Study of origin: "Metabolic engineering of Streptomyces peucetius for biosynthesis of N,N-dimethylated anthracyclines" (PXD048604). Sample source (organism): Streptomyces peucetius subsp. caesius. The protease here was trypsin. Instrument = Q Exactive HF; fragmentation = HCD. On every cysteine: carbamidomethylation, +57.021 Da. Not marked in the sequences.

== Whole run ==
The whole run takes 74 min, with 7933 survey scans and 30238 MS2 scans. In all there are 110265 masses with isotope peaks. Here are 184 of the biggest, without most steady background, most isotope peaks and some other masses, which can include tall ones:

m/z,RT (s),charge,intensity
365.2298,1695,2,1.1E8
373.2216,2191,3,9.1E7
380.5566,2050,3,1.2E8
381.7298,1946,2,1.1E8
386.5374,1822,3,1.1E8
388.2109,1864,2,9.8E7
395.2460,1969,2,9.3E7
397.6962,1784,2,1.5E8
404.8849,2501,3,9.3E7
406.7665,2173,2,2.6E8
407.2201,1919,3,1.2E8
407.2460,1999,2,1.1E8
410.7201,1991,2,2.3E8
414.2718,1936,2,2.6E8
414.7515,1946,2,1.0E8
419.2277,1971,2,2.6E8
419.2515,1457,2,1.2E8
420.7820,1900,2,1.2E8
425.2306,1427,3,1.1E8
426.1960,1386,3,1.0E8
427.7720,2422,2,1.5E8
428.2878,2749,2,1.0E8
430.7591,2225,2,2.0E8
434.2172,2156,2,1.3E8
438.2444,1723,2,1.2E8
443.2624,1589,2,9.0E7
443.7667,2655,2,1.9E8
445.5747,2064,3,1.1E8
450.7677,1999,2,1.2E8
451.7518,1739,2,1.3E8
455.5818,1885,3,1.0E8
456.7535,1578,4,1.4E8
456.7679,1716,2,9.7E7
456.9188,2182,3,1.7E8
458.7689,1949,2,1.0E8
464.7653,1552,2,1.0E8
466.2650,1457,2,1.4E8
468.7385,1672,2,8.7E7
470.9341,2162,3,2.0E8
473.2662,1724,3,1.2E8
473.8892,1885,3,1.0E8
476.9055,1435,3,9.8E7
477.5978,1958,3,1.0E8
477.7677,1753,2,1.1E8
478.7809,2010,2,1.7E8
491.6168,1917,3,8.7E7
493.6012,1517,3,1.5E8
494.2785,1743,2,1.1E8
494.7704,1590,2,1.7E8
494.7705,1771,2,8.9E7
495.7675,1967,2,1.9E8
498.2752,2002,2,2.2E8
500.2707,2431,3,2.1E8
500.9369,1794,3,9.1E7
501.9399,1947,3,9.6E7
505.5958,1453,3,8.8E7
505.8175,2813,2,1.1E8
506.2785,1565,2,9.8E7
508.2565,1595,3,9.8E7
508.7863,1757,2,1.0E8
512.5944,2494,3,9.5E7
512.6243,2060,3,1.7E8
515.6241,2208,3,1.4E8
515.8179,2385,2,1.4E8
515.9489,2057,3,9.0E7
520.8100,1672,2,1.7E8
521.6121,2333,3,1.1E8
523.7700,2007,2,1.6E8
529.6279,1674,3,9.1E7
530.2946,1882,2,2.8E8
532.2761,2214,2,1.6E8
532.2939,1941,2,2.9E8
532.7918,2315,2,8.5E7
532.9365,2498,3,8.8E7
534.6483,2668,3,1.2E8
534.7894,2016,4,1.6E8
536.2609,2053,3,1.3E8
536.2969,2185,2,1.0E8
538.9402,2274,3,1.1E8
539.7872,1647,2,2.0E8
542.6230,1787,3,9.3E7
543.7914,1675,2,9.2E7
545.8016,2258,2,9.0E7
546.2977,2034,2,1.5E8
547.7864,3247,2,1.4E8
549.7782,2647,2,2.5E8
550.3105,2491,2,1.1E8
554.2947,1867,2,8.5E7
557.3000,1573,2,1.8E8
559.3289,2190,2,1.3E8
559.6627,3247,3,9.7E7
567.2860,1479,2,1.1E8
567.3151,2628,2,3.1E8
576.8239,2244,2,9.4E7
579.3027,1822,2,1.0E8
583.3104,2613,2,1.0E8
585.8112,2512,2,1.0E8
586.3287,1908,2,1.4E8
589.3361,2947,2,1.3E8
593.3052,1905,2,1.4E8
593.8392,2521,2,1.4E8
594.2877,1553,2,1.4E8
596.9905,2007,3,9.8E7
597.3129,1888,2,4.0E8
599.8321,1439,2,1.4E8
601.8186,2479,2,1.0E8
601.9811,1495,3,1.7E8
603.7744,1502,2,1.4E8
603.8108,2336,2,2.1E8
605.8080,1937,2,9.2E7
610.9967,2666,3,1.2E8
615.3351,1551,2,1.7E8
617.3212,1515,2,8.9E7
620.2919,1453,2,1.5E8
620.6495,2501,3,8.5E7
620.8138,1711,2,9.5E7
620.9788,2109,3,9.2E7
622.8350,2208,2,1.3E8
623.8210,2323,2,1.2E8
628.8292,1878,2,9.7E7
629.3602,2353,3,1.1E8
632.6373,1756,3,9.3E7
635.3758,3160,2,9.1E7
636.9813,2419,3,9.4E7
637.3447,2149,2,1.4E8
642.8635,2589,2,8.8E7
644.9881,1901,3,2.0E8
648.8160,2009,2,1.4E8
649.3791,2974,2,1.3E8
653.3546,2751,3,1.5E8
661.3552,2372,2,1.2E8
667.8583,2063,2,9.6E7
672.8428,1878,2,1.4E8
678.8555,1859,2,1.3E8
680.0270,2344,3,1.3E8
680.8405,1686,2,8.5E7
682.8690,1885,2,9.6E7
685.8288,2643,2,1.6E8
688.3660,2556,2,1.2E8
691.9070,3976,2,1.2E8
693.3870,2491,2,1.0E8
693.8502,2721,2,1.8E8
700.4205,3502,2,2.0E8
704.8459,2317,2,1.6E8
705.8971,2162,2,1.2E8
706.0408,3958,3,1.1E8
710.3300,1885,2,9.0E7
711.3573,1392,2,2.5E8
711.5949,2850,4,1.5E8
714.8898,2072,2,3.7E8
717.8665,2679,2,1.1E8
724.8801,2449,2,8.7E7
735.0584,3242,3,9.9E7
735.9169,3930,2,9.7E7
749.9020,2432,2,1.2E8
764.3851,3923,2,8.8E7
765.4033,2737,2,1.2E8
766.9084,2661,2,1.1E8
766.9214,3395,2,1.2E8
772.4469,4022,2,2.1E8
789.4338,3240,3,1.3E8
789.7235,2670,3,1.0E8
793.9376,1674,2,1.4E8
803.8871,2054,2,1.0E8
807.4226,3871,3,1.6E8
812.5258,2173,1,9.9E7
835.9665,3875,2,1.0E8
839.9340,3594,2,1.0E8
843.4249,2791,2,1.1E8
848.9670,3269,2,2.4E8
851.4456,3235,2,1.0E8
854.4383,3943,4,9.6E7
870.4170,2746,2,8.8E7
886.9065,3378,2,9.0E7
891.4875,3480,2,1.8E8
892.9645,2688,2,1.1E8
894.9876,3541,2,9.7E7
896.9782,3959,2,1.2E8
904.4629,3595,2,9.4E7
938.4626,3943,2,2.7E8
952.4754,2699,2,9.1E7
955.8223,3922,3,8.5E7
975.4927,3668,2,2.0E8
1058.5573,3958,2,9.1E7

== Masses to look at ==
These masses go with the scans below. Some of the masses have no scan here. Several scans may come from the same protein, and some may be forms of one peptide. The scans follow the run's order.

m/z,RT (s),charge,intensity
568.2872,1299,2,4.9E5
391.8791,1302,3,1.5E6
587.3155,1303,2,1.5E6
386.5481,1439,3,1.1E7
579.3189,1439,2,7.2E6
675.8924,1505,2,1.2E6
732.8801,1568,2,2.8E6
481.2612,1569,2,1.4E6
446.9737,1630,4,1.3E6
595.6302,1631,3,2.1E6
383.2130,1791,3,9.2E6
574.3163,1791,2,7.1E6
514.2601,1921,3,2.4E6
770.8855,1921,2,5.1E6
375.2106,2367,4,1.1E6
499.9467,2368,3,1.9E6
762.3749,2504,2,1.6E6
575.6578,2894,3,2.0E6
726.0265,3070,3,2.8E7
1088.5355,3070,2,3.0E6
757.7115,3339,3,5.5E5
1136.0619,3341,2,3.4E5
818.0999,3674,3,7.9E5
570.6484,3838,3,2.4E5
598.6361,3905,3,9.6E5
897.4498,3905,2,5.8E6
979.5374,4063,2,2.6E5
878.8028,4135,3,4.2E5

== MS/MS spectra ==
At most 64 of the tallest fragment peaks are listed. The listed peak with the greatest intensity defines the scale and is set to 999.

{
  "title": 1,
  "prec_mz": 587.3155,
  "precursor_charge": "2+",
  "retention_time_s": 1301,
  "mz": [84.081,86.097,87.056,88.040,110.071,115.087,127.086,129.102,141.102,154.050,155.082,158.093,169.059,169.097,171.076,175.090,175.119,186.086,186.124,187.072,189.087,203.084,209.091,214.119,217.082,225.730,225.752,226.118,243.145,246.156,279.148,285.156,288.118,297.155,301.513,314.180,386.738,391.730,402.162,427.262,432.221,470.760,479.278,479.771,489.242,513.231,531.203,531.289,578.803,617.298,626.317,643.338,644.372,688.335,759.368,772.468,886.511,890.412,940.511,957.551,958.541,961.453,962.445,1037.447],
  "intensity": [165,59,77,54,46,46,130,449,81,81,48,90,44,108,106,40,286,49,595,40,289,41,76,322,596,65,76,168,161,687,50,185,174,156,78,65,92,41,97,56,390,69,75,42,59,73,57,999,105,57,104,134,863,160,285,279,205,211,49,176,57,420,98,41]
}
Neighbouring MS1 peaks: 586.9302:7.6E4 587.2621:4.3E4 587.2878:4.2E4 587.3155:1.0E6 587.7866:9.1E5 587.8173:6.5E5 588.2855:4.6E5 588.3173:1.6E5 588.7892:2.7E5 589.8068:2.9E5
Peak annotations: 84.081 immonium K-17 | 86.097 immonium L/I | 87.056 immonium N | 158.093 y1-17 | 169.059 internal GE-18 | 175.119 y1 | 186.086 internal AN | 187.072 internal GE | 189.087 a2 | 217.082 b2 | 243.145 internal NK | 246.156 y2 | 288.118 b3 | 314.180 y6-17^2 | 386.738 y7^2 | 402.162 b4 | 432.221 y4 | 470.760 y9-17^2 | 479.278 y9^2 | 513.231 b5-17 | 531.289 y5 | 578.803 parent-17^2 | 626.317 b6-17 | 643.338 b6 | 644.372 y6 | 772.468 y7 | 886.511 y8 | 957.551 y9
Assignment: SEANKIVGEAR
Certainty: 99%
Next best: none close
Another precursor seems to contribute: NVAMAAQNEAR (2+, m/z 587.79): 214.119 b2 | 285.156 b3 | 489.242 y4 | 617.298 y5 | 688.335 y6 | 890.412 y8 | 961.453 y9

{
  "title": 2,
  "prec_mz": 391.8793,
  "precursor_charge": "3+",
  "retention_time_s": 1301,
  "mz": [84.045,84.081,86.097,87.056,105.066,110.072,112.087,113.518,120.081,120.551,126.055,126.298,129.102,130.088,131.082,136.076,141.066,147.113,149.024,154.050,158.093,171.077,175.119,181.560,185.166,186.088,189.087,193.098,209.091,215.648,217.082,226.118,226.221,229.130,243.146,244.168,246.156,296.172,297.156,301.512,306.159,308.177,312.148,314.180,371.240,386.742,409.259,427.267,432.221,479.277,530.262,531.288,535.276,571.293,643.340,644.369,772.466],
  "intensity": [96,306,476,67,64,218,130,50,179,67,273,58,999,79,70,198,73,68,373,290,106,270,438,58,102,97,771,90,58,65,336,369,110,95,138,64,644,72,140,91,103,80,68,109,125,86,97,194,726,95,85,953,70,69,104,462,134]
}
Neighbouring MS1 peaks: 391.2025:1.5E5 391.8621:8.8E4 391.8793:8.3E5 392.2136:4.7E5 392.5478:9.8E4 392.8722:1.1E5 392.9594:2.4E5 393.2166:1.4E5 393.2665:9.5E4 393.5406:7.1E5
The same neutral mass as scan 1, at another charge and at about the same time. Recurring here: scan 1's y1, y2, y4, y5, y6, y7, y7^2 and y9^2.
Peak annotations: 84.045 immonium E-18 | 84.081 immonium K-17 | 86.097 immonium L/I | 87.056 immonium N | 112.087 immonium R-17 | 158.093 y1-17 | 175.119 y1 | 186.088 internal AN | 189.087 a2 | 217.082 b2 | 229.130 y2-17 | 243.146 internal NK | 246.156 y2 | 296.172 y8^3 | 314.180 y6-17^2 | 386.742 y7^2 | 427.267 internal ANKI | 432.221 y4 | 479.277 y9^2 | 530.262 b5 | 531.288 y5 | 643.340 b6 | 644.369 y6 | 772.466 y7
Assignment: SEANKIVGEAR
Certainty: 99%
Next best: none close

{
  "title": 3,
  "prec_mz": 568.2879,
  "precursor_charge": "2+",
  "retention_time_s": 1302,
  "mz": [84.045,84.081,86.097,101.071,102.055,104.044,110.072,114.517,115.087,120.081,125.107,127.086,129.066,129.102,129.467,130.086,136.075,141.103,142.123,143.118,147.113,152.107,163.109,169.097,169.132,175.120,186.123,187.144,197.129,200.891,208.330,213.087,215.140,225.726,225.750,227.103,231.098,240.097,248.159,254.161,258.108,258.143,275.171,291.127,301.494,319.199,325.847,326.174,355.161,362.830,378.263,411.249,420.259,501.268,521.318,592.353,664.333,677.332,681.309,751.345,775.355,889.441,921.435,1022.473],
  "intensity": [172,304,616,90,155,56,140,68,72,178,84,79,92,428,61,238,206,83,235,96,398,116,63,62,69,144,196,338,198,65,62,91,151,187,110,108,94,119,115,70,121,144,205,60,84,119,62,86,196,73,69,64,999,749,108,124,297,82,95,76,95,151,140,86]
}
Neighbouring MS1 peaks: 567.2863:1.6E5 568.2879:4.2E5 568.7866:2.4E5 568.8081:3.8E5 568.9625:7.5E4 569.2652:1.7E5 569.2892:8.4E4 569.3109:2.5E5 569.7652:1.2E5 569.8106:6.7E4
Peak annotations: 84.045 immonium E-18 | 84.081 immonium K-17 | 86.097 immonium L/I | 101.071 immonium Q | 102.055 immonium E | 129.102 y1-18 | 130.086 y1-17 | 136.075 immonium Y | 147.113 y1 | 187.144 a2 | 197.129 b2-18 | 215.140 b2 | 258.143 y2-17 | 275.171 y2 | 326.174 b3-18 | 355.161 internal PEQ | 501.268 y4 | 664.333 y5 | 775.355 y6-17 | 921.435 y7 | 1022.473 y8
Assignment: LTEQYPEQK
Certainty: 99%
Next best: none close

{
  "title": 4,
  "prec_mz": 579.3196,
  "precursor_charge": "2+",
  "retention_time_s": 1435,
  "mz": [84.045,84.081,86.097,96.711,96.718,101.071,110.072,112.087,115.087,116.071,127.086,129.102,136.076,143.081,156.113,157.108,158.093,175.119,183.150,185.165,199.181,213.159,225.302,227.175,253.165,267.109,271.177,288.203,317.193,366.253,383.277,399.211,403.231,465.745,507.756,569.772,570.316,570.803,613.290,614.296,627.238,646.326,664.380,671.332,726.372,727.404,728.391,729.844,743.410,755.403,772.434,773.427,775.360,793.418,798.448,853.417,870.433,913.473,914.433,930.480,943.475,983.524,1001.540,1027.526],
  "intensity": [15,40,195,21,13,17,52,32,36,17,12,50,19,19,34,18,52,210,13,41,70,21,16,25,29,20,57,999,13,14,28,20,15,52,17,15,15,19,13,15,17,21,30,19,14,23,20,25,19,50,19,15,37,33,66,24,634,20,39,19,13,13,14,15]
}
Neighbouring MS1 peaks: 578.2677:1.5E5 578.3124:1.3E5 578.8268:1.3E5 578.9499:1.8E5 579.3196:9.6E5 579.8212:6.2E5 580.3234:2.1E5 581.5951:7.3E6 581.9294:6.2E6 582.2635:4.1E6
Peak annotations: 84.045 immonium E-18 | 86.097 immonium L/I | 112.087 immonium R-17 | 157.108 y1-18 | 158.093 y1-17 | 175.119 y1 | 199.181 a2 | 227.175 b2 | 271.177 y2-17 | 288.203 y2 | 366.253 b3-17 | 383.277 b3 | 403.231 y3 | 570.316 parent-18^2 | 570.803 parent-17^2 | 755.403 b6 | 775.360 y6 | 870.433 b7 | 914.433 y7-17 | 983.524 b8 | 1027.526 y8-17
Assignment: LLRENEDLR
Certainty: 99%
Next best: none close

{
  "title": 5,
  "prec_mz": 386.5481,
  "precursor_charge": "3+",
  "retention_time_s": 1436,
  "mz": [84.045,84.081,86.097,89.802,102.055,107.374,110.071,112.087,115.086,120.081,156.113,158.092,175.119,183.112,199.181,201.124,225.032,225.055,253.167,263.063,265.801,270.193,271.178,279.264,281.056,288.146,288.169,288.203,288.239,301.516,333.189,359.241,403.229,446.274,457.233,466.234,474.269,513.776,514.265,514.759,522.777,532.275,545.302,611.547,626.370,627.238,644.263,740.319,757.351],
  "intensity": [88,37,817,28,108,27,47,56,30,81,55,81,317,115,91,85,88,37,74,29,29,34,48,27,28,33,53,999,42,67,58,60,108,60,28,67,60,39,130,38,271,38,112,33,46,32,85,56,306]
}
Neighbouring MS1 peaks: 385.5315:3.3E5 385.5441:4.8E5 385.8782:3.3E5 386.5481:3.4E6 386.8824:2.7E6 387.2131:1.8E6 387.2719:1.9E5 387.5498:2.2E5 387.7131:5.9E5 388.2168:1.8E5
The same neutral mass as scan 4, in a different charge state and at about the same time. Recurring here: that scan's y1, y2 and y3.
Peak annotations: 84.045 immonium E-18 | 86.097 immonium L/I | 102.055 immonium E | 112.087 immonium R-17 | 158.092 y1-17 | 175.119 y1 | 199.181 a2 | 270.193 y2-18 | 271.178 y2-17 | 288.203 y2 | 403.229 y3 | 457.233 y7-18^2 | 466.234 y7^2 | 513.776 y8-18^2 | 514.265 y4-18 | 522.777 y8^2 | 532.275 y4 | 626.370 b5 | 757.351 y6-18
Assignment: LLRENEDLR
Certainty: 99%
Next best: none close

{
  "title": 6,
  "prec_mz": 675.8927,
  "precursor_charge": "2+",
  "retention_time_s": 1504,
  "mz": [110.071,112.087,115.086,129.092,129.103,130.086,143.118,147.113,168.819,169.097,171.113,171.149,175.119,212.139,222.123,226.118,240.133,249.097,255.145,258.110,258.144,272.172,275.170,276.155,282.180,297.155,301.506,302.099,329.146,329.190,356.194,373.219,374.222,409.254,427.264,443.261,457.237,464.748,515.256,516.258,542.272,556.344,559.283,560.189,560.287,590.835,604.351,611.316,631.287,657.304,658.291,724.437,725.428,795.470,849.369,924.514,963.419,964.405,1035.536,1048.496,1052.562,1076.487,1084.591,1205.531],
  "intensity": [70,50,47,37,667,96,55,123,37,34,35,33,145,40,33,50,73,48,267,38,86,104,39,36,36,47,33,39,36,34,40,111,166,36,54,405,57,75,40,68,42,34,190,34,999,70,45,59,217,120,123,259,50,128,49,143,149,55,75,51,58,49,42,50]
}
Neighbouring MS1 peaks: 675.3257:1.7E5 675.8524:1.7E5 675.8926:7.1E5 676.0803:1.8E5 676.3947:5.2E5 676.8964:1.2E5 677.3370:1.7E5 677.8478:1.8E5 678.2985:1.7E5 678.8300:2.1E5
Peak annotations: 129.103 y1-18 | 130.086 y1-17 | 143.118 a2 | 147.113 y1 | 171.113 b2 | 226.118 internal PAG | 240.133 internal APA | 258.144 y3-17 | 275.170 y3 | 282.180 b3-17 | 297.155 internal PAGA | 329.146 internal QEA | 409.254 b4-18 | 427.264 b4 | 443.261 y5 | 457.237 internal KQEA | 556.344 y6 | 590.835 y12^2 | 724.437 y8 | 795.470 y9 | 924.514 y10 | 1035.536 y11-17 | 1052.562 y11
Assignment: AVKQEAPALPAGAK
Certainty: 99%
Next best: none close

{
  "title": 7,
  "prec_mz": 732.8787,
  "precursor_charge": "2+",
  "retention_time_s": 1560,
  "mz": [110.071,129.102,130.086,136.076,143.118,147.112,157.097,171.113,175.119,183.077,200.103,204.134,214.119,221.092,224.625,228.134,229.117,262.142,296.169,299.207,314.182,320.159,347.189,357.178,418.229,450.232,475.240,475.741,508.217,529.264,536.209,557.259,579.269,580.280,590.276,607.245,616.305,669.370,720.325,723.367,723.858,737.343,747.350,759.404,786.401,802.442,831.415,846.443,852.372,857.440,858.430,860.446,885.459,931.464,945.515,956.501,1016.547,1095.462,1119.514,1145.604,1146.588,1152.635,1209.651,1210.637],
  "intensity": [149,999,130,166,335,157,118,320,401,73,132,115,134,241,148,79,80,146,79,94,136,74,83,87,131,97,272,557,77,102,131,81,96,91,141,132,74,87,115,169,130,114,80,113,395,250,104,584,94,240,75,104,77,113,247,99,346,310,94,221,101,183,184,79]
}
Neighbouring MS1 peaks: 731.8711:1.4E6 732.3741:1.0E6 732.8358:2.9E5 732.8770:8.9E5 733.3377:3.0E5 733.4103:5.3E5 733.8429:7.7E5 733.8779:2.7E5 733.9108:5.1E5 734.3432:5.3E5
Peak annotations: 136.076 immonium Y | 175.119 y1 | 221.092 b2 | 320.159 b3 | 357.178 internal GVEA | 759.404 y7 | 846.443 y8 | 945.515 y9 | 1016.547 y10 | 1145.604 y11
Assignment: YGVEAVSNAEAAKR
Certainty: 99%
Next best: none close
Another precursor seems to contribute: AVAQGGEDFGDAAEK (2+, m/z 732.84): 147.112 y1 | 171.113 b2 | 418.229 y4 | 590.276 y6 | 737.343 y7 | 852.372 y8 | 1095.462 y11

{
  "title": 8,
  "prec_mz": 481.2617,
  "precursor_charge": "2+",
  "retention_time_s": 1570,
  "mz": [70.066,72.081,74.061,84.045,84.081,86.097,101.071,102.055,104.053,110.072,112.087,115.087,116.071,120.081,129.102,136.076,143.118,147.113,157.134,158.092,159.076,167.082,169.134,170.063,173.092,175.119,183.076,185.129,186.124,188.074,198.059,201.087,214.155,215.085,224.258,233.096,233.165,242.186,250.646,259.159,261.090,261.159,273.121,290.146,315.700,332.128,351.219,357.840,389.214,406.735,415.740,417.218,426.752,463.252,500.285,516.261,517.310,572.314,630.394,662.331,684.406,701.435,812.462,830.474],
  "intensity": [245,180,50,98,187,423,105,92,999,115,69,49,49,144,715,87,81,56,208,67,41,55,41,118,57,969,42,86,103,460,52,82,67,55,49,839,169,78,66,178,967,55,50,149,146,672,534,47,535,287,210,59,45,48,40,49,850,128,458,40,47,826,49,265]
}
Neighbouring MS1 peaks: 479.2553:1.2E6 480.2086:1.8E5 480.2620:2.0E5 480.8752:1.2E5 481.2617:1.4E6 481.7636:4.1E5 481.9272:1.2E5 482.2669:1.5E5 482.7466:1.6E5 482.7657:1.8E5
Peak annotations: 72.081 immonium V | 84.045 immonium E-18 | 84.081 immonium K-17 | 86.097 immonium L/I | 102.055 immonium E | 104.053 immonium M | 112.087 immonium R-17 | 157.134 internal AL-28 | 158.092 y1-17 | 173.092 internal EA-28 | 175.119 y1 | 183.076 internal EA-18 | 185.129 internal AL | 201.087 internal EA | 233.096 a2 | 242.186 internal LK | 250.646 y4-17^2 | 259.159 y4^2 | 261.090 b2 | 273.121 y2-17 | 290.146 y2 | 315.700 y5^2 | 332.128 b3 | 351.219 y6^2 | 389.214 y3 | 406.735 y7-18^2 | 415.740 y7^2 | 500.285 y4-17 | 517.310 y4 | 630.394 y5 | 684.406 y6-17 | 701.435 y6 | 812.462 y7-18 | 830.474 y7
Assignment: MEALKVDR
Certainty: 99%
Next best: none close

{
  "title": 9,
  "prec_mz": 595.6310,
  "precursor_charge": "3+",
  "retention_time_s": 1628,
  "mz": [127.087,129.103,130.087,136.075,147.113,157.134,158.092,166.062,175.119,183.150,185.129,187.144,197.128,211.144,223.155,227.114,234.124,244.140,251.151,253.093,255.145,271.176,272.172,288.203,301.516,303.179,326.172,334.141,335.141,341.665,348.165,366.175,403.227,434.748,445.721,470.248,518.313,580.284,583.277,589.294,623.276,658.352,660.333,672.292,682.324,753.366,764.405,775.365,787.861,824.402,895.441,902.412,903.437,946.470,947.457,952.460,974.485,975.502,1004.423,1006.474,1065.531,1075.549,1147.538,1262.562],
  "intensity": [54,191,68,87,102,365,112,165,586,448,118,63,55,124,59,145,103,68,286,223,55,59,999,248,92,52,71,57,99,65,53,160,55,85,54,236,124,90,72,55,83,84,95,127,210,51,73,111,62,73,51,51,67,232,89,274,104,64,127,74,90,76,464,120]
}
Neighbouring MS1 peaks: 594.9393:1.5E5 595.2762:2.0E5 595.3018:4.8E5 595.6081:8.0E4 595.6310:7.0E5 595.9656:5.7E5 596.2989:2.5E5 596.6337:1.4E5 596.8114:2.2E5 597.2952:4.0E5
Peak annotations: 158.092 y1-17 | 175.119 y1 | 183.150 a2 | 211.144 b2 | 227.114 y4-17^2 | 326.172 b3 | 341.665 y6^2 | 366.175 internal DHL | 445.721 b9^2 | 470.248 y4 | 583.277 b6 | 682.324 y6 | 753.366 y7 | 787.861 y16^2 | 824.402 y8 | 895.441 y9 | 952.460 y10 | 1065.531 y11
Assignment: PIDAADHLGAAAPDHTGR
Certainty: 99%
Next best: none close

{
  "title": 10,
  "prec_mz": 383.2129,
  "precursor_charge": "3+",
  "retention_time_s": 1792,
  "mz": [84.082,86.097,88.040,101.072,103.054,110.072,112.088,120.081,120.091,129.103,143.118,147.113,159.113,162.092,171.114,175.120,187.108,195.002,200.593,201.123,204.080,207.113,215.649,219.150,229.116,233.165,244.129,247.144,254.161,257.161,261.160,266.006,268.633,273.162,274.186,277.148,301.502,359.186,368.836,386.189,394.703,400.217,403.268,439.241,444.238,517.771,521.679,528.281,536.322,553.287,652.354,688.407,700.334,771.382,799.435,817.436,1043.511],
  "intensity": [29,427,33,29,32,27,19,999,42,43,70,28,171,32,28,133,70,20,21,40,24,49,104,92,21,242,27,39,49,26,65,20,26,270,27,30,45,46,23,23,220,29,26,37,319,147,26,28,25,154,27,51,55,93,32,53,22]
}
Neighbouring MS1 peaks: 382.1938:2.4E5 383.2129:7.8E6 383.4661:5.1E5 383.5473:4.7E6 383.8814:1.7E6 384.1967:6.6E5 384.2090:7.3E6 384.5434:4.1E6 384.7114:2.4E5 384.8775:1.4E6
Peak annotations: 86.097 immonium L/I | 88.040 immonium D | 112.088 immonium R-17 | 120.081 immonium F | 143.118 internal VA-28 | 171.114 internal VA | 175.120 y1 | 215.649 y3^2 | 219.150 internal FV-28 | 233.165 a2 | 247.144 internal FV | 257.161 y2-17 | 261.160 b2 | 273.162 y4^2 | 274.186 y2 | 359.186 y6^2 | 386.189 y7-17^2 | 394.703 y7^2 | 444.238 y8^2 | 517.771 y9^2 | 528.281 y4-17 | 700.334 b7-18 | 771.382 y7-17
Assignment: LFVAGDDRVR
Certainty: 99%
Next best: none close

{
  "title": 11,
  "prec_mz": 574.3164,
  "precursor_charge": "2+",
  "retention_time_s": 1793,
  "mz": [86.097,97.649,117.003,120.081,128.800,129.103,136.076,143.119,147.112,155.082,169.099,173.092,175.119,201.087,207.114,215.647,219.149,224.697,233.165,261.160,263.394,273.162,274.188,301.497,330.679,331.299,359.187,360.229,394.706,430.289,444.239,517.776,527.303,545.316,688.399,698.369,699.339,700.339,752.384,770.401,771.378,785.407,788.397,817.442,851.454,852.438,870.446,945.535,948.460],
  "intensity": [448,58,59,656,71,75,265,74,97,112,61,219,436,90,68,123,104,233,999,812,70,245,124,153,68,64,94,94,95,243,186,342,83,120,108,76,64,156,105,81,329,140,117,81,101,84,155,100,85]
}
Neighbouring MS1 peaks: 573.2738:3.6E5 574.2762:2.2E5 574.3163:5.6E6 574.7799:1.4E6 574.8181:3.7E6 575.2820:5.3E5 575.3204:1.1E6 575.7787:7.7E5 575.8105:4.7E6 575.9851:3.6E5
The same neutral mass as scan 10, at another charge and at about the same time. Recurring here: scan 10's b2, y1, y2, y6^2, y7^2, y8^2 and y9^2.
Peak annotations: 86.097 immonium L/I | 120.081 immonium F | 175.119 y1 | 233.165 a2 | 261.160 b2 | 274.188 y2 | 330.679 y5^2 | 359.187 y6^2 | 360.229 b3 | 394.706 y7^2 | 430.289 y3 | 444.239 y8^2 | 517.776 y9^2 | 527.303 y4-18 | 545.316 y4 | 771.378 y7-17 | 788.397 y7 | 870.446 y8-17
Assignment: LFVAGDDRVR
Certainty: 99%
Next best: none close

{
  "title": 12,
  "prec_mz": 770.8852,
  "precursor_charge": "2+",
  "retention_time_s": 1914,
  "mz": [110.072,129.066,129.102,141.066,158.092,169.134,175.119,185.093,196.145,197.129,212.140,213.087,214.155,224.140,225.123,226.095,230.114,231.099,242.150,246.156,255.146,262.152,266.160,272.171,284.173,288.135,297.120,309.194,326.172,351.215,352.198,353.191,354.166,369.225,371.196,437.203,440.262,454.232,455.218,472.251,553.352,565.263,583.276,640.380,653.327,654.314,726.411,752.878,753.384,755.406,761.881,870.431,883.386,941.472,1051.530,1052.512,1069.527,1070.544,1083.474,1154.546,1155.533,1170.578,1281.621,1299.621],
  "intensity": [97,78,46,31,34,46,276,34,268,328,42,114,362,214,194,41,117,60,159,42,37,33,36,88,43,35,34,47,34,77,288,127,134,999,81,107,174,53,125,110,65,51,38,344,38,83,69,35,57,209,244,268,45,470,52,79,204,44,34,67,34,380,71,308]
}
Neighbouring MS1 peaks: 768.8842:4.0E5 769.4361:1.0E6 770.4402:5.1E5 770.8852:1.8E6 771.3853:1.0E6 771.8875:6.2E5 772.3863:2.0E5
Peak annotations: 158.092 y1-17 | 175.119 y1 | 213.087 internal ET-18 | 214.155 a2 | 224.140 b2-18 | 225.123 b2-17 | 230.114 internal TQ | 231.099 internal ET | 242.150 b2 | 255.146 y2-17 | 272.171 y2 | 351.215 y3-18 | 352.198 y3-17 | 354.166 b3-17 | 369.225 y3 | 371.196 b3 | 440.262 y4 | 454.232 b4-18 | 455.218 b4-17 | 553.352 y5 | 583.276 b5-17 | 640.380 y6 | 653.327 b6-18 | 654.314 b6-17 | 755.406 y7 | 761.881 parent-18^2 | 870.431 y8 | 883.386 b8-18 | 941.472 y9 | 1052.512 y10-17 | 1069.527 y10 | 1154.546 b11-18 | 1170.578 y11 | 1281.621 y12-18 | 1299.621 y12
Assignment: QLETQADDSLAPPR
Certainty: 99%
Next best: none close

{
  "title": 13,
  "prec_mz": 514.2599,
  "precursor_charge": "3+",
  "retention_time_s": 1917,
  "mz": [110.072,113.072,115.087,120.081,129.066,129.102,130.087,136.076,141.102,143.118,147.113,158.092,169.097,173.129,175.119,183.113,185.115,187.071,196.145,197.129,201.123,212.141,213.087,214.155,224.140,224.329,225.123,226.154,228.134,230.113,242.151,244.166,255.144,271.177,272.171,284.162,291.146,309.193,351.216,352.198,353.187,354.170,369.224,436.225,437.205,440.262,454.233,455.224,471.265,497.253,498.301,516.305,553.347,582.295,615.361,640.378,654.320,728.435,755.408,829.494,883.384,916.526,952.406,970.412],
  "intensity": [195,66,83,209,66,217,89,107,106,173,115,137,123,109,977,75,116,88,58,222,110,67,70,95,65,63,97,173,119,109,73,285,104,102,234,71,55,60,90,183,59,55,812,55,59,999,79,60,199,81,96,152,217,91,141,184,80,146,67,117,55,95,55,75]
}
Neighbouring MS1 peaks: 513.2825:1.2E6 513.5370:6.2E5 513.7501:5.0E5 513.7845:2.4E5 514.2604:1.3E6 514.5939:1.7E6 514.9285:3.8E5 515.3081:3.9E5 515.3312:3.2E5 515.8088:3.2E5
The same neutral mass as scan 12, at another charge and at about the same time. The peaks in common include scan 12's b2, y1, y2, y3, y4, y5, y6 and y7.
Peak annotations: 141.102 internal AP-28 | 158.092 y1-17 | 169.097 internal AP | 173.129 internal SL-28 | 175.119 y1 | 183.113 internal SL-18 | 185.115 y3^2 | 187.071 internal AD | 201.123 internal SL | 214.155 a2 | 224.140 b2-18 | 225.123 b2-17 | 230.113 internal TQ | 242.151 b2 | 255.144 y2-17 | 272.171 y2 | 351.216 y3-18 | 352.198 y3-17 | 353.187 b3-18 | 354.170 b3-17 | 369.224 y3 | 440.262 y4 | 454.233 b4-18 | 553.347 y5 | 582.295 b5-18 | 640.378 y6 | 755.408 y7 | 883.384 b8-18 | 970.412 b9-18
Assignment: QLETQADDSLAPPR
Certainty: 99%
Next best: none close

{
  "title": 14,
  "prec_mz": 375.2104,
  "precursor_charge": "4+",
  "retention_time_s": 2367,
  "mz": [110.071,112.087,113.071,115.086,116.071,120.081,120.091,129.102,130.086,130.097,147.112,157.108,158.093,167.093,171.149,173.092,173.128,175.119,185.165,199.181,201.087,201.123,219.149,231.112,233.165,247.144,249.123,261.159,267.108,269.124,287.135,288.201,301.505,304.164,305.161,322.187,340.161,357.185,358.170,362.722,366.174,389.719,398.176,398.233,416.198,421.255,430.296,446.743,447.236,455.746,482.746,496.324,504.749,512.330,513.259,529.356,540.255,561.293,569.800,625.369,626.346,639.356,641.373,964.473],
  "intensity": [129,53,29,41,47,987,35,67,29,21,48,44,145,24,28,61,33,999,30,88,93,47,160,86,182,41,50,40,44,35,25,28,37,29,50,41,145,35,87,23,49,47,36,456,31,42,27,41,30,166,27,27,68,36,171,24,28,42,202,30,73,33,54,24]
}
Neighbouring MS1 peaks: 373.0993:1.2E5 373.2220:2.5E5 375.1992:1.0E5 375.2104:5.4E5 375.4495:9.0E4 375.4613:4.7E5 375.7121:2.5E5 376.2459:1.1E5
Peak annotations: 110.071 immonium H | 112.087 immonium R-17 | 120.081 immonium F | 157.108 y1-18 | 158.093 y1-17 | 175.119 y1 | 219.149 a2 | 233.165 internal FL-28 | 247.144 b2 | 261.159 internal FL | 267.108 internal HE | 304.164 y7^3 | 366.174 internal HEV | 389.719 y6-17^2 | 398.233 y6^2 | 446.743 y7-18^2 | 447.236 y7-17^2 | 455.746 y7^2 | 504.749 y8-17^2 | 512.330 y4-17 | 513.259 y8^2 | 529.356 y4 | 561.293 y9-17^2 | 569.800 y9^2 | 626.346 y10^2 | 641.373 y5-17
Assignment: VFLLDDHEVVRR
Certainty: 99%
Next best: none close

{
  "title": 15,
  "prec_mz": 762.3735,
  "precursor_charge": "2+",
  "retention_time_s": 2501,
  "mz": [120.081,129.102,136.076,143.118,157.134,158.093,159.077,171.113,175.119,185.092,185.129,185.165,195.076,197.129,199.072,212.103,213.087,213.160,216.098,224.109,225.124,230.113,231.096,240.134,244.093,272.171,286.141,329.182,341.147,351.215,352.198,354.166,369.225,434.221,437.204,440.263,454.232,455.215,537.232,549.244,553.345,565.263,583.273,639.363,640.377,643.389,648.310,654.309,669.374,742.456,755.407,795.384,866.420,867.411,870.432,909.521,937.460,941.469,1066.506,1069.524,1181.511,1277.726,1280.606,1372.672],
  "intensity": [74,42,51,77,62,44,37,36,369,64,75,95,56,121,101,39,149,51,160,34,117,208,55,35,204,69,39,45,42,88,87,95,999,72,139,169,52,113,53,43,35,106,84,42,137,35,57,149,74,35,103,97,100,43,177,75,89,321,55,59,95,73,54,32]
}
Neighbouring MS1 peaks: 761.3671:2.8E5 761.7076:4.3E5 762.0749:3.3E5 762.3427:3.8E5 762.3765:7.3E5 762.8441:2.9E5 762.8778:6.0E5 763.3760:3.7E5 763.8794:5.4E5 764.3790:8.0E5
Compared with scan 12, this peptide measures about 17.02 Da lighter. Shared peaks include that scan's y3, y4, y5, y6, y7, y8, y9 and y10. Moved by the same mass: scan 12's b2 to 225.124, b3 to 354.166.
Peak annotations: 157.134 internal LA-28 | 158.093 y1-17 | 175.119 y1 | 185.129 internal LA | 197.129 a2 | 212.103 internal TQ-18 | 213.087 internal ET-18 | 225.124 b2 | 230.113 internal TQ | 231.096 internal ET | 272.171 y2 | 351.215 y3-18 | 352.198 y3-17 | 354.166 b3 | 369.225 y3 | 437.204 b4-18 | 440.263 y4 | 455.215 b4 | 553.345 y5 | 565.263 b5-18 | 583.273 b5 | 640.377 y6 | 654.309 b6 | 755.407 y7 | 870.432 y8 | 941.469 y9 | 1069.524 y10
Assignment: [Gln->pyro-Glu]-QLETQADDSLAPPR
Certainty: 99%
Next best: none close

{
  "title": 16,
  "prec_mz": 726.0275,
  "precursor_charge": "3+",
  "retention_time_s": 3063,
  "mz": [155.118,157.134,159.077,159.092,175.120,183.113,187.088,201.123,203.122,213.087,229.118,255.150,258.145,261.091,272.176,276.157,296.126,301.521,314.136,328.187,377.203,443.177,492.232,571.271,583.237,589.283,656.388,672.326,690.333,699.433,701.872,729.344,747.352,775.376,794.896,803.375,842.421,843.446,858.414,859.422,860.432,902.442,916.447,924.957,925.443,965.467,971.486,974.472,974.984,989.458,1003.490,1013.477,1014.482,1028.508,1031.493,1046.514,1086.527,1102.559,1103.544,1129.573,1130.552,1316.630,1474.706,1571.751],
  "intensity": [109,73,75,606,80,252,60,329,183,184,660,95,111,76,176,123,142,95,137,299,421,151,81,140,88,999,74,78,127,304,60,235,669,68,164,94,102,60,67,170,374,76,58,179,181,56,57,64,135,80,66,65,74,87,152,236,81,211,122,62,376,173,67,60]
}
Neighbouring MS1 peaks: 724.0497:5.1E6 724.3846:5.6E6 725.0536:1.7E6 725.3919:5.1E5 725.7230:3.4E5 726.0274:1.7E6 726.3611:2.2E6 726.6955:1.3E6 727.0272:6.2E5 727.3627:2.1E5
Peak annotations: 159.077 internal GT | 159.092 immonium W | 201.123 a2 | 213.087 internal PD | 229.118 b2 | 258.145 y2-18 | 261.091 internal ME | 276.157 y2 | 296.126 internal TPD-18 | 314.136 internal TPD | 328.187 b3 | 377.203 y3 | 443.177 internal PDTE | 492.232 y4 | 571.271 y5-18 | 589.283 y5 | 672.326 y6-18 | 690.333 y6 | 701.872 y12^2 | 729.344 y7-18 | 747.352 y7 | 794.896 y14^2 | 842.421 y8-18 | 859.422 y15^2 | 860.432 y8 | 965.467 y17-18^2 | 974.472 y17^2 | 1003.490 a9 | 1013.477 b9-18 | 1014.482 b9-18 isotope | 1028.508 y9-18 | 1031.493 b9 | 1046.514 y9 | 1102.559 a10 | 1130.552 b10 | 1316.630 b11 | 1571.751 y14-17
Assignment: LDVMEADRTVWLGTPDTEK
Certainty: 99%
Next best: none close

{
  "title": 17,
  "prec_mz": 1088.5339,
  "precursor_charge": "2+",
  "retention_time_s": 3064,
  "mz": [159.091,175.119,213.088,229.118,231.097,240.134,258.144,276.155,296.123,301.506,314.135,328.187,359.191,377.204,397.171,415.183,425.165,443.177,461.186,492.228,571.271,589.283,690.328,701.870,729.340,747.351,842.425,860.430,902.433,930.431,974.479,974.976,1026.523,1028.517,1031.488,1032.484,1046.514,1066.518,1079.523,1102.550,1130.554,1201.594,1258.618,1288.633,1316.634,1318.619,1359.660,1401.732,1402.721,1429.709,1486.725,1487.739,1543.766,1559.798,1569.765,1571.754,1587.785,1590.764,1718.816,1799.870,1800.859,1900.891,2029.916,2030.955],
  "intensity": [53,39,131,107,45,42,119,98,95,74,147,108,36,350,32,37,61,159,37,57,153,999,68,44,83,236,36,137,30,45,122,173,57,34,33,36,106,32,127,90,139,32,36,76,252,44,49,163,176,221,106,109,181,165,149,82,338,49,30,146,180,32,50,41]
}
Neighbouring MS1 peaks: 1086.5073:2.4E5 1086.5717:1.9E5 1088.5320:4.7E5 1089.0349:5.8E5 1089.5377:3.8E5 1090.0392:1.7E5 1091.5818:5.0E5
The same neutral mass as scan 16, at another charge and at about the same time. Shared peaks include scan 16's y4, y5, y6, y7, y8, y9, y12^2 and y17^2.
Peak annotations: 159.091 immonium W | 213.088 internal PD | 229.118 b2 | 231.097 internal TE | 258.144 y2-18 | 276.155 y2 | 296.123 internal TPD-18 | 314.135 internal TPD | 328.187 b3 | 359.191 y3-18 | 377.204 y3 | 415.183 internal TPDT | 443.177 internal PDTE | 492.228 y4 | 571.271 y5-18 | 589.283 y5 | 690.328 y6 | 701.870 y12^2 | 729.340 y7-18 | 747.351 y7 | 842.425 y8-18 | 860.430 y8 | 930.431 b8 | 974.479 y17^2 | 974.976 y17^2 isotope | 1028.517 y9-18 | 1031.488 b9 | 1032.484 b9 isotope | 1046.514 y9 | 1079.523 parent-18^2 | 1102.550 a10 | 1130.554 b10 | 1288.633 a11 | 1316.634 b11 | 1402.721 y12 | 1429.709 b12 | 1486.725 b13 | 1487.739 b13 isotope | 1559.798 a14 | 1569.765 b14-18 | 1571.754 y14-17 | 1587.785 b14 | 1799.870 b16 | 1800.859 b16 isotope | 1900.891 b17 | 2029.916 b18
Assignment: LDVMEADRTVWLGTPDTEK
Certainty: 99%
Next best: none close

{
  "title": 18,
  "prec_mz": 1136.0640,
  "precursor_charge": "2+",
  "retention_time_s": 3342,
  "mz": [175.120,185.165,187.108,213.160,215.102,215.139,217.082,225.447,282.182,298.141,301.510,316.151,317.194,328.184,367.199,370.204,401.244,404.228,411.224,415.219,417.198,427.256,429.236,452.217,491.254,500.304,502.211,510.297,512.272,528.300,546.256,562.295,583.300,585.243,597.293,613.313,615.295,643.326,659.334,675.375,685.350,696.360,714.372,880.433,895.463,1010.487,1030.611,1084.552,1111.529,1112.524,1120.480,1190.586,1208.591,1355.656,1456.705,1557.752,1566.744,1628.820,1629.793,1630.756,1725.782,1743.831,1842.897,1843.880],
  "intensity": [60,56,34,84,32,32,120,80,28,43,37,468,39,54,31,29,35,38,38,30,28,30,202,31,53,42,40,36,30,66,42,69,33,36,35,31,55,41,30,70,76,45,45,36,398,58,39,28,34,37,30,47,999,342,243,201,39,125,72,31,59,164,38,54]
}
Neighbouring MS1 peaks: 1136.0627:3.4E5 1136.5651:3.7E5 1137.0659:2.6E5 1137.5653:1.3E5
Peak annotations: 175.120 y1 | 185.165 internal VL-28 | 187.108 internal DV-28 | 213.160 internal VL | 215.102 internal DV | 217.082 b2 | 298.141 b3-18 | 316.151 b3 | 317.194 y3 | 404.228 y4 | 411.224 b4-18 | 427.256 internal DVLV | 429.236 b4 | 491.254 y5 | 510.297 b5-18 | 528.300 b5 | 562.295 y6 | 643.326 b6 | 675.375 y7 | 696.360 b7-18 | 714.372 b7 | 895.463 y9 | 1010.487 y10 | 1111.529 y11 | 1112.524 y11 isotope | 1190.586 y12-18 | 1208.591 y12 | 1355.656 y13 | 1456.705 y14 | 1557.752 y15 | 1628.820 y16 | 1725.782 y17-18 | 1743.831 y17 | 1842.897 y18
Assignment: TDVLVDATTFPTDGYIASSAAR
Certainty: 99%
Next best: none close

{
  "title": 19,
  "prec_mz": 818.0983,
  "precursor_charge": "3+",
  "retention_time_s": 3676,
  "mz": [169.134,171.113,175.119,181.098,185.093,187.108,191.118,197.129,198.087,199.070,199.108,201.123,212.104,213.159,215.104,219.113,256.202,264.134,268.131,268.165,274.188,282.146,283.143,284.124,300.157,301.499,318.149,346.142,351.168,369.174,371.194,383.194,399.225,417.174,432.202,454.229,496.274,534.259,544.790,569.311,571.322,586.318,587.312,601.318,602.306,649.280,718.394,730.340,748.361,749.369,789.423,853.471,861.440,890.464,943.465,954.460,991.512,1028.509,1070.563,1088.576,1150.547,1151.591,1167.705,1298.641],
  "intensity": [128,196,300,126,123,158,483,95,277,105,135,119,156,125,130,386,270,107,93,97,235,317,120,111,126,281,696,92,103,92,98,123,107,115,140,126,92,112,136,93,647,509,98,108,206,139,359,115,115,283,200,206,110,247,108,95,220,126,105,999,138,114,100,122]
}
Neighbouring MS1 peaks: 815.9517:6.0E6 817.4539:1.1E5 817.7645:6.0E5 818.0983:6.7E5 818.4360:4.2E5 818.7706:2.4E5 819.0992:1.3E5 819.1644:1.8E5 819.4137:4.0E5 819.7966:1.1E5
Peak annotations: no ion series assigned
Assignment: no confident match

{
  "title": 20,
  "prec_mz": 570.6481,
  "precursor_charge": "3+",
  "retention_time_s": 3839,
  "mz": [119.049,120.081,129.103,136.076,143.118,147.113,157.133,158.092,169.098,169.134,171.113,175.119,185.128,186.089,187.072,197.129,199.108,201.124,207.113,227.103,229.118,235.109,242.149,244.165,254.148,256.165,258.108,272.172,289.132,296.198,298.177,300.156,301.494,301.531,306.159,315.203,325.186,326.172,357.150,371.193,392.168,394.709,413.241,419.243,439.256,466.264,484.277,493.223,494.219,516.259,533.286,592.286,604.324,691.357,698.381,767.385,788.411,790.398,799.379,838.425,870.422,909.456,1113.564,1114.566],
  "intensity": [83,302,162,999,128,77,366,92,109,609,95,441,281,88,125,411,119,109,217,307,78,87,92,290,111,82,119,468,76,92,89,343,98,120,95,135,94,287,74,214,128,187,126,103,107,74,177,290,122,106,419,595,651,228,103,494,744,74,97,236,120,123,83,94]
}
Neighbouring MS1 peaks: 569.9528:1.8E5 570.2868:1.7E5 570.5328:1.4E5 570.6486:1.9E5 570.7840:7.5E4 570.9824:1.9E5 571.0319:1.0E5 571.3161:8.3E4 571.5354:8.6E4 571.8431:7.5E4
Peak annotations: 157.133 a2 | 158.092 y1-17 | 175.119 y1 | 185.128 b2 | 256.165 b3 | 296.198 internal VPV | 300.156 internal LAD | 326.172 internal PEV | 371.193 b4 | 392.168 y3 | 394.709 y7^2 | 413.241 internal LADL | 439.256 internal DLLP | 466.264 b5-18 | 484.277 b5 | 493.223 y4 | 592.286 y5 | 691.357 y6 | 788.411 y7 | 1113.564 y10 | 1114.566 y10 isotope
Assignment: ALADLLPEVPVVTGCR
Certainty: 99%
Next best: none close

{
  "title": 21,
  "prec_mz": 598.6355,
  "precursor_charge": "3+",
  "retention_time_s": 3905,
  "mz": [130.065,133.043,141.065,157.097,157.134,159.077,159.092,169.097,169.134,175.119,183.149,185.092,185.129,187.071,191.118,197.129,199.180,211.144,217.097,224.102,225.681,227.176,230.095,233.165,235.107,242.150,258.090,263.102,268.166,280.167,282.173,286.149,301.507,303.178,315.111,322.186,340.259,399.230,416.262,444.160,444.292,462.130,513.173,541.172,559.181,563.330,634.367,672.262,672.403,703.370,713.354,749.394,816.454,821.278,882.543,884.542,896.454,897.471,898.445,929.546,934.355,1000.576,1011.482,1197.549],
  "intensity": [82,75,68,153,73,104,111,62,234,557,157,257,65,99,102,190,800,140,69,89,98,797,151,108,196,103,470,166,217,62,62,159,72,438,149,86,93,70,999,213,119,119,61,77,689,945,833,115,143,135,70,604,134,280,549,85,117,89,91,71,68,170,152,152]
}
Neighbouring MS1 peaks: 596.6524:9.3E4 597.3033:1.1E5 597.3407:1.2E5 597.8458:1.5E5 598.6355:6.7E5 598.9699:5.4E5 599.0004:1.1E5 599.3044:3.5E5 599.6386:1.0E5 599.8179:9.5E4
Peak annotations: 133.043 immonium C(cam) | 159.077 internal GE-28 | 175.119 y1 | 183.149 internal LP-28 | 187.071 internal GE | 199.180 a2 | 211.144 internal LP | 227.176 b2 | 230.095 internal PC-28 | 235.107 internal DF-28 | 242.150 internal LQ | 258.090 internal PC | 263.102 internal DF | 286.149 y2-17 | 303.178 y2 | 315.111 internal PCG | 340.259 b3 | 399.230 y3-17 | 416.262 y3 | 462.130 internal CGED | 559.181 internal PCGED | 563.330 y4 | 634.367 y5 | 749.394 y6 | 896.454 y7 | 1011.482 y8 | 1197.549 y10
Assignment: LLLPCGEDFDAFLQR
Certainty: 99%
Next best: none close

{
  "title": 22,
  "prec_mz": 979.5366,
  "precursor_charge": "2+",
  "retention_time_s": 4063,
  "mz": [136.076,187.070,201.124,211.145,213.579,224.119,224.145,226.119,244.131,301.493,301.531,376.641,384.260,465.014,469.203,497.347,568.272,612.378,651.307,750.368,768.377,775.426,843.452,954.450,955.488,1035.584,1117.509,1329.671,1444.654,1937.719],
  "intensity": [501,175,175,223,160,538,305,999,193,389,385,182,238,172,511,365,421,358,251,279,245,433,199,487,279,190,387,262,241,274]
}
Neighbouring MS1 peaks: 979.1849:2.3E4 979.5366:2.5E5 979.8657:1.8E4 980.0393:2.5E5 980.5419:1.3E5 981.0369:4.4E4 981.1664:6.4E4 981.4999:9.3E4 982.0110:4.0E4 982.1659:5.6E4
Peak annotations: no ion series assigned
Assignment: not identified

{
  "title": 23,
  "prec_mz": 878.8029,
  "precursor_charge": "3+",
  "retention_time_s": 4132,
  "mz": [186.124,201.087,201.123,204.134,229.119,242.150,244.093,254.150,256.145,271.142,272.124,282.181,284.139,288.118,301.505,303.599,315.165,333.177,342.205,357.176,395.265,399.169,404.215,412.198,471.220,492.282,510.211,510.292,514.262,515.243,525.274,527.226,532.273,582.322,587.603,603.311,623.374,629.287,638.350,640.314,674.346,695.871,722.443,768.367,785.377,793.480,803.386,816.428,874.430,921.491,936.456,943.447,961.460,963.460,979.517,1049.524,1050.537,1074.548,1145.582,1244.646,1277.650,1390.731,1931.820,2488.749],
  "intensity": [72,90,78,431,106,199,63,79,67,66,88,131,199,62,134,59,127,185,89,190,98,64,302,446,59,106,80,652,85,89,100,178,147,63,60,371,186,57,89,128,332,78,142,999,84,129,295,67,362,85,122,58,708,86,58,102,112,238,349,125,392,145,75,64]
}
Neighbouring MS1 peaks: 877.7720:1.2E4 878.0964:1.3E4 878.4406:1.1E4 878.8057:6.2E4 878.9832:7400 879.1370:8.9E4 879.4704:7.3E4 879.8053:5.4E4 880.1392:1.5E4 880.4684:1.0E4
Peak annotations: 186.124 y2-18 | 201.087 internal AE | 201.123 internal LS | 204.134 y2 | 229.119 internal LD | 242.150 b2 | 244.093 internal QD | 256.145 internal PW-28 | 271.142 internal AAQ | 272.124 internal AEA | 282.181 internal PAL | 284.139 internal PW | 288.118 internal SAE | 315.165 y3-18 | 333.177 y3 | 342.205 internal LLD | 357.176 b3 | 395.265 internal PALL | 399.169 internal DPW | 404.215 y4 | 412.198 internal PWQ | 510.292 internal PALLD | 514.262 y5-18 | 515.243 y5-17 | 527.226 internal QDPW | 532.273 y5 | 603.311 y6 | 623.374 internal PALLDL | 640.314 b5 | 674.346 y7 | 768.367 b6 | 785.377 y8-18 | 803.386 y8 | 874.430 y9 | 936.456 b8 | 943.447 y10-18 | 961.460 y10 | 1074.548 y11 | 1145.582 y12 | 1244.646 y13 | 1277.650 b11 | 1390.731 b12
Assignment: LQDPWQPALLDLVALSAEAAQAEGK
Certainty: 99%
Next best: none close

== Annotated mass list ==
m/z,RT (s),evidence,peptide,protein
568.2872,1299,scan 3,LTEQYPEQK,-
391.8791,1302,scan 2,SEANKIVGEAR,Cell wall synthesis protein Wag31 (A0ABY6I4E7)
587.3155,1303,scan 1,SEANKIVGEAR,Cell wall synthesis protein Wag31 (A0ABY6I4E7)
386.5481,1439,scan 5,LLRENEDLR,Cell wall synthesis protein Wag31 (A0ABY6I4E7)
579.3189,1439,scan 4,LLRENEDLR,Cell wall synthesis protein Wag31 (A0ABY6I4E7)
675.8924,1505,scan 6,AVKQEAPALPAGAK,-
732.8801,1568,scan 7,YGVEAVSNAEAAKR,-
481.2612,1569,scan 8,MEALKVDR,-
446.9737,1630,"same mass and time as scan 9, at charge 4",PIDAADHLGAAAPDHTGR,-
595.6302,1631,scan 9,PIDAADHLGAAAPDHTGR,-
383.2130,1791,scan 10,LFVAGDDRVR,-
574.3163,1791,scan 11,LFVAGDDRVR,-
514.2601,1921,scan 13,QLETQADDSLAPPR,Cell wall synthesis protein Wag31 (A0ABY6I4E7)
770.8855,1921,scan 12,QLETQADDSLAPPR,Cell wall synthesis protein Wag31 (A0ABY6I4E7)
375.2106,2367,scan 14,VFLLDDHEVVRR,-
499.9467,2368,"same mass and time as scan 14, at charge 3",VFLLDDHEVVRR,-
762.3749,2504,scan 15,[Gln->pyro-Glu]-QLETQADDSLAPPR,Cell wall synthesis protein Wag31 (A0ABY6I4E7)
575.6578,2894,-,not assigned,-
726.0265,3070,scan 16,LDVMEADRTVWLGTPDTEK,-
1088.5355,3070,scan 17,LDVMEADRTVWLGTPDTEK,-
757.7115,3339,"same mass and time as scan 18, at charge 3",TDVLVDATTFPTDGYIASSAAR,-
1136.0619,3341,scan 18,TDVLVDATTFPTDGYIASSAAR,-
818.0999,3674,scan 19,not assigned,-
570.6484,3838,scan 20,ALADLLPEVPVVTGCR,-
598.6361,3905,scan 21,LLLPCGEDFDAFLQR,-
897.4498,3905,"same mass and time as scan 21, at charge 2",LLLPCGEDFDAFLQR,-
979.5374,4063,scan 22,not assigned,-
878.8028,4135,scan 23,LQDPWQPALLDLVALSAEAAQAEGK,-

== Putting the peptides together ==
- Scans 1, 2, 4, 5, 12, 13 and 15: 3 peptides of Cell wall synthesis protein Wag31 (OGH68_09060, A0ABY6I4E7). These scans cover residues 41-49, 204-214 and 281-294 of its 380 residues.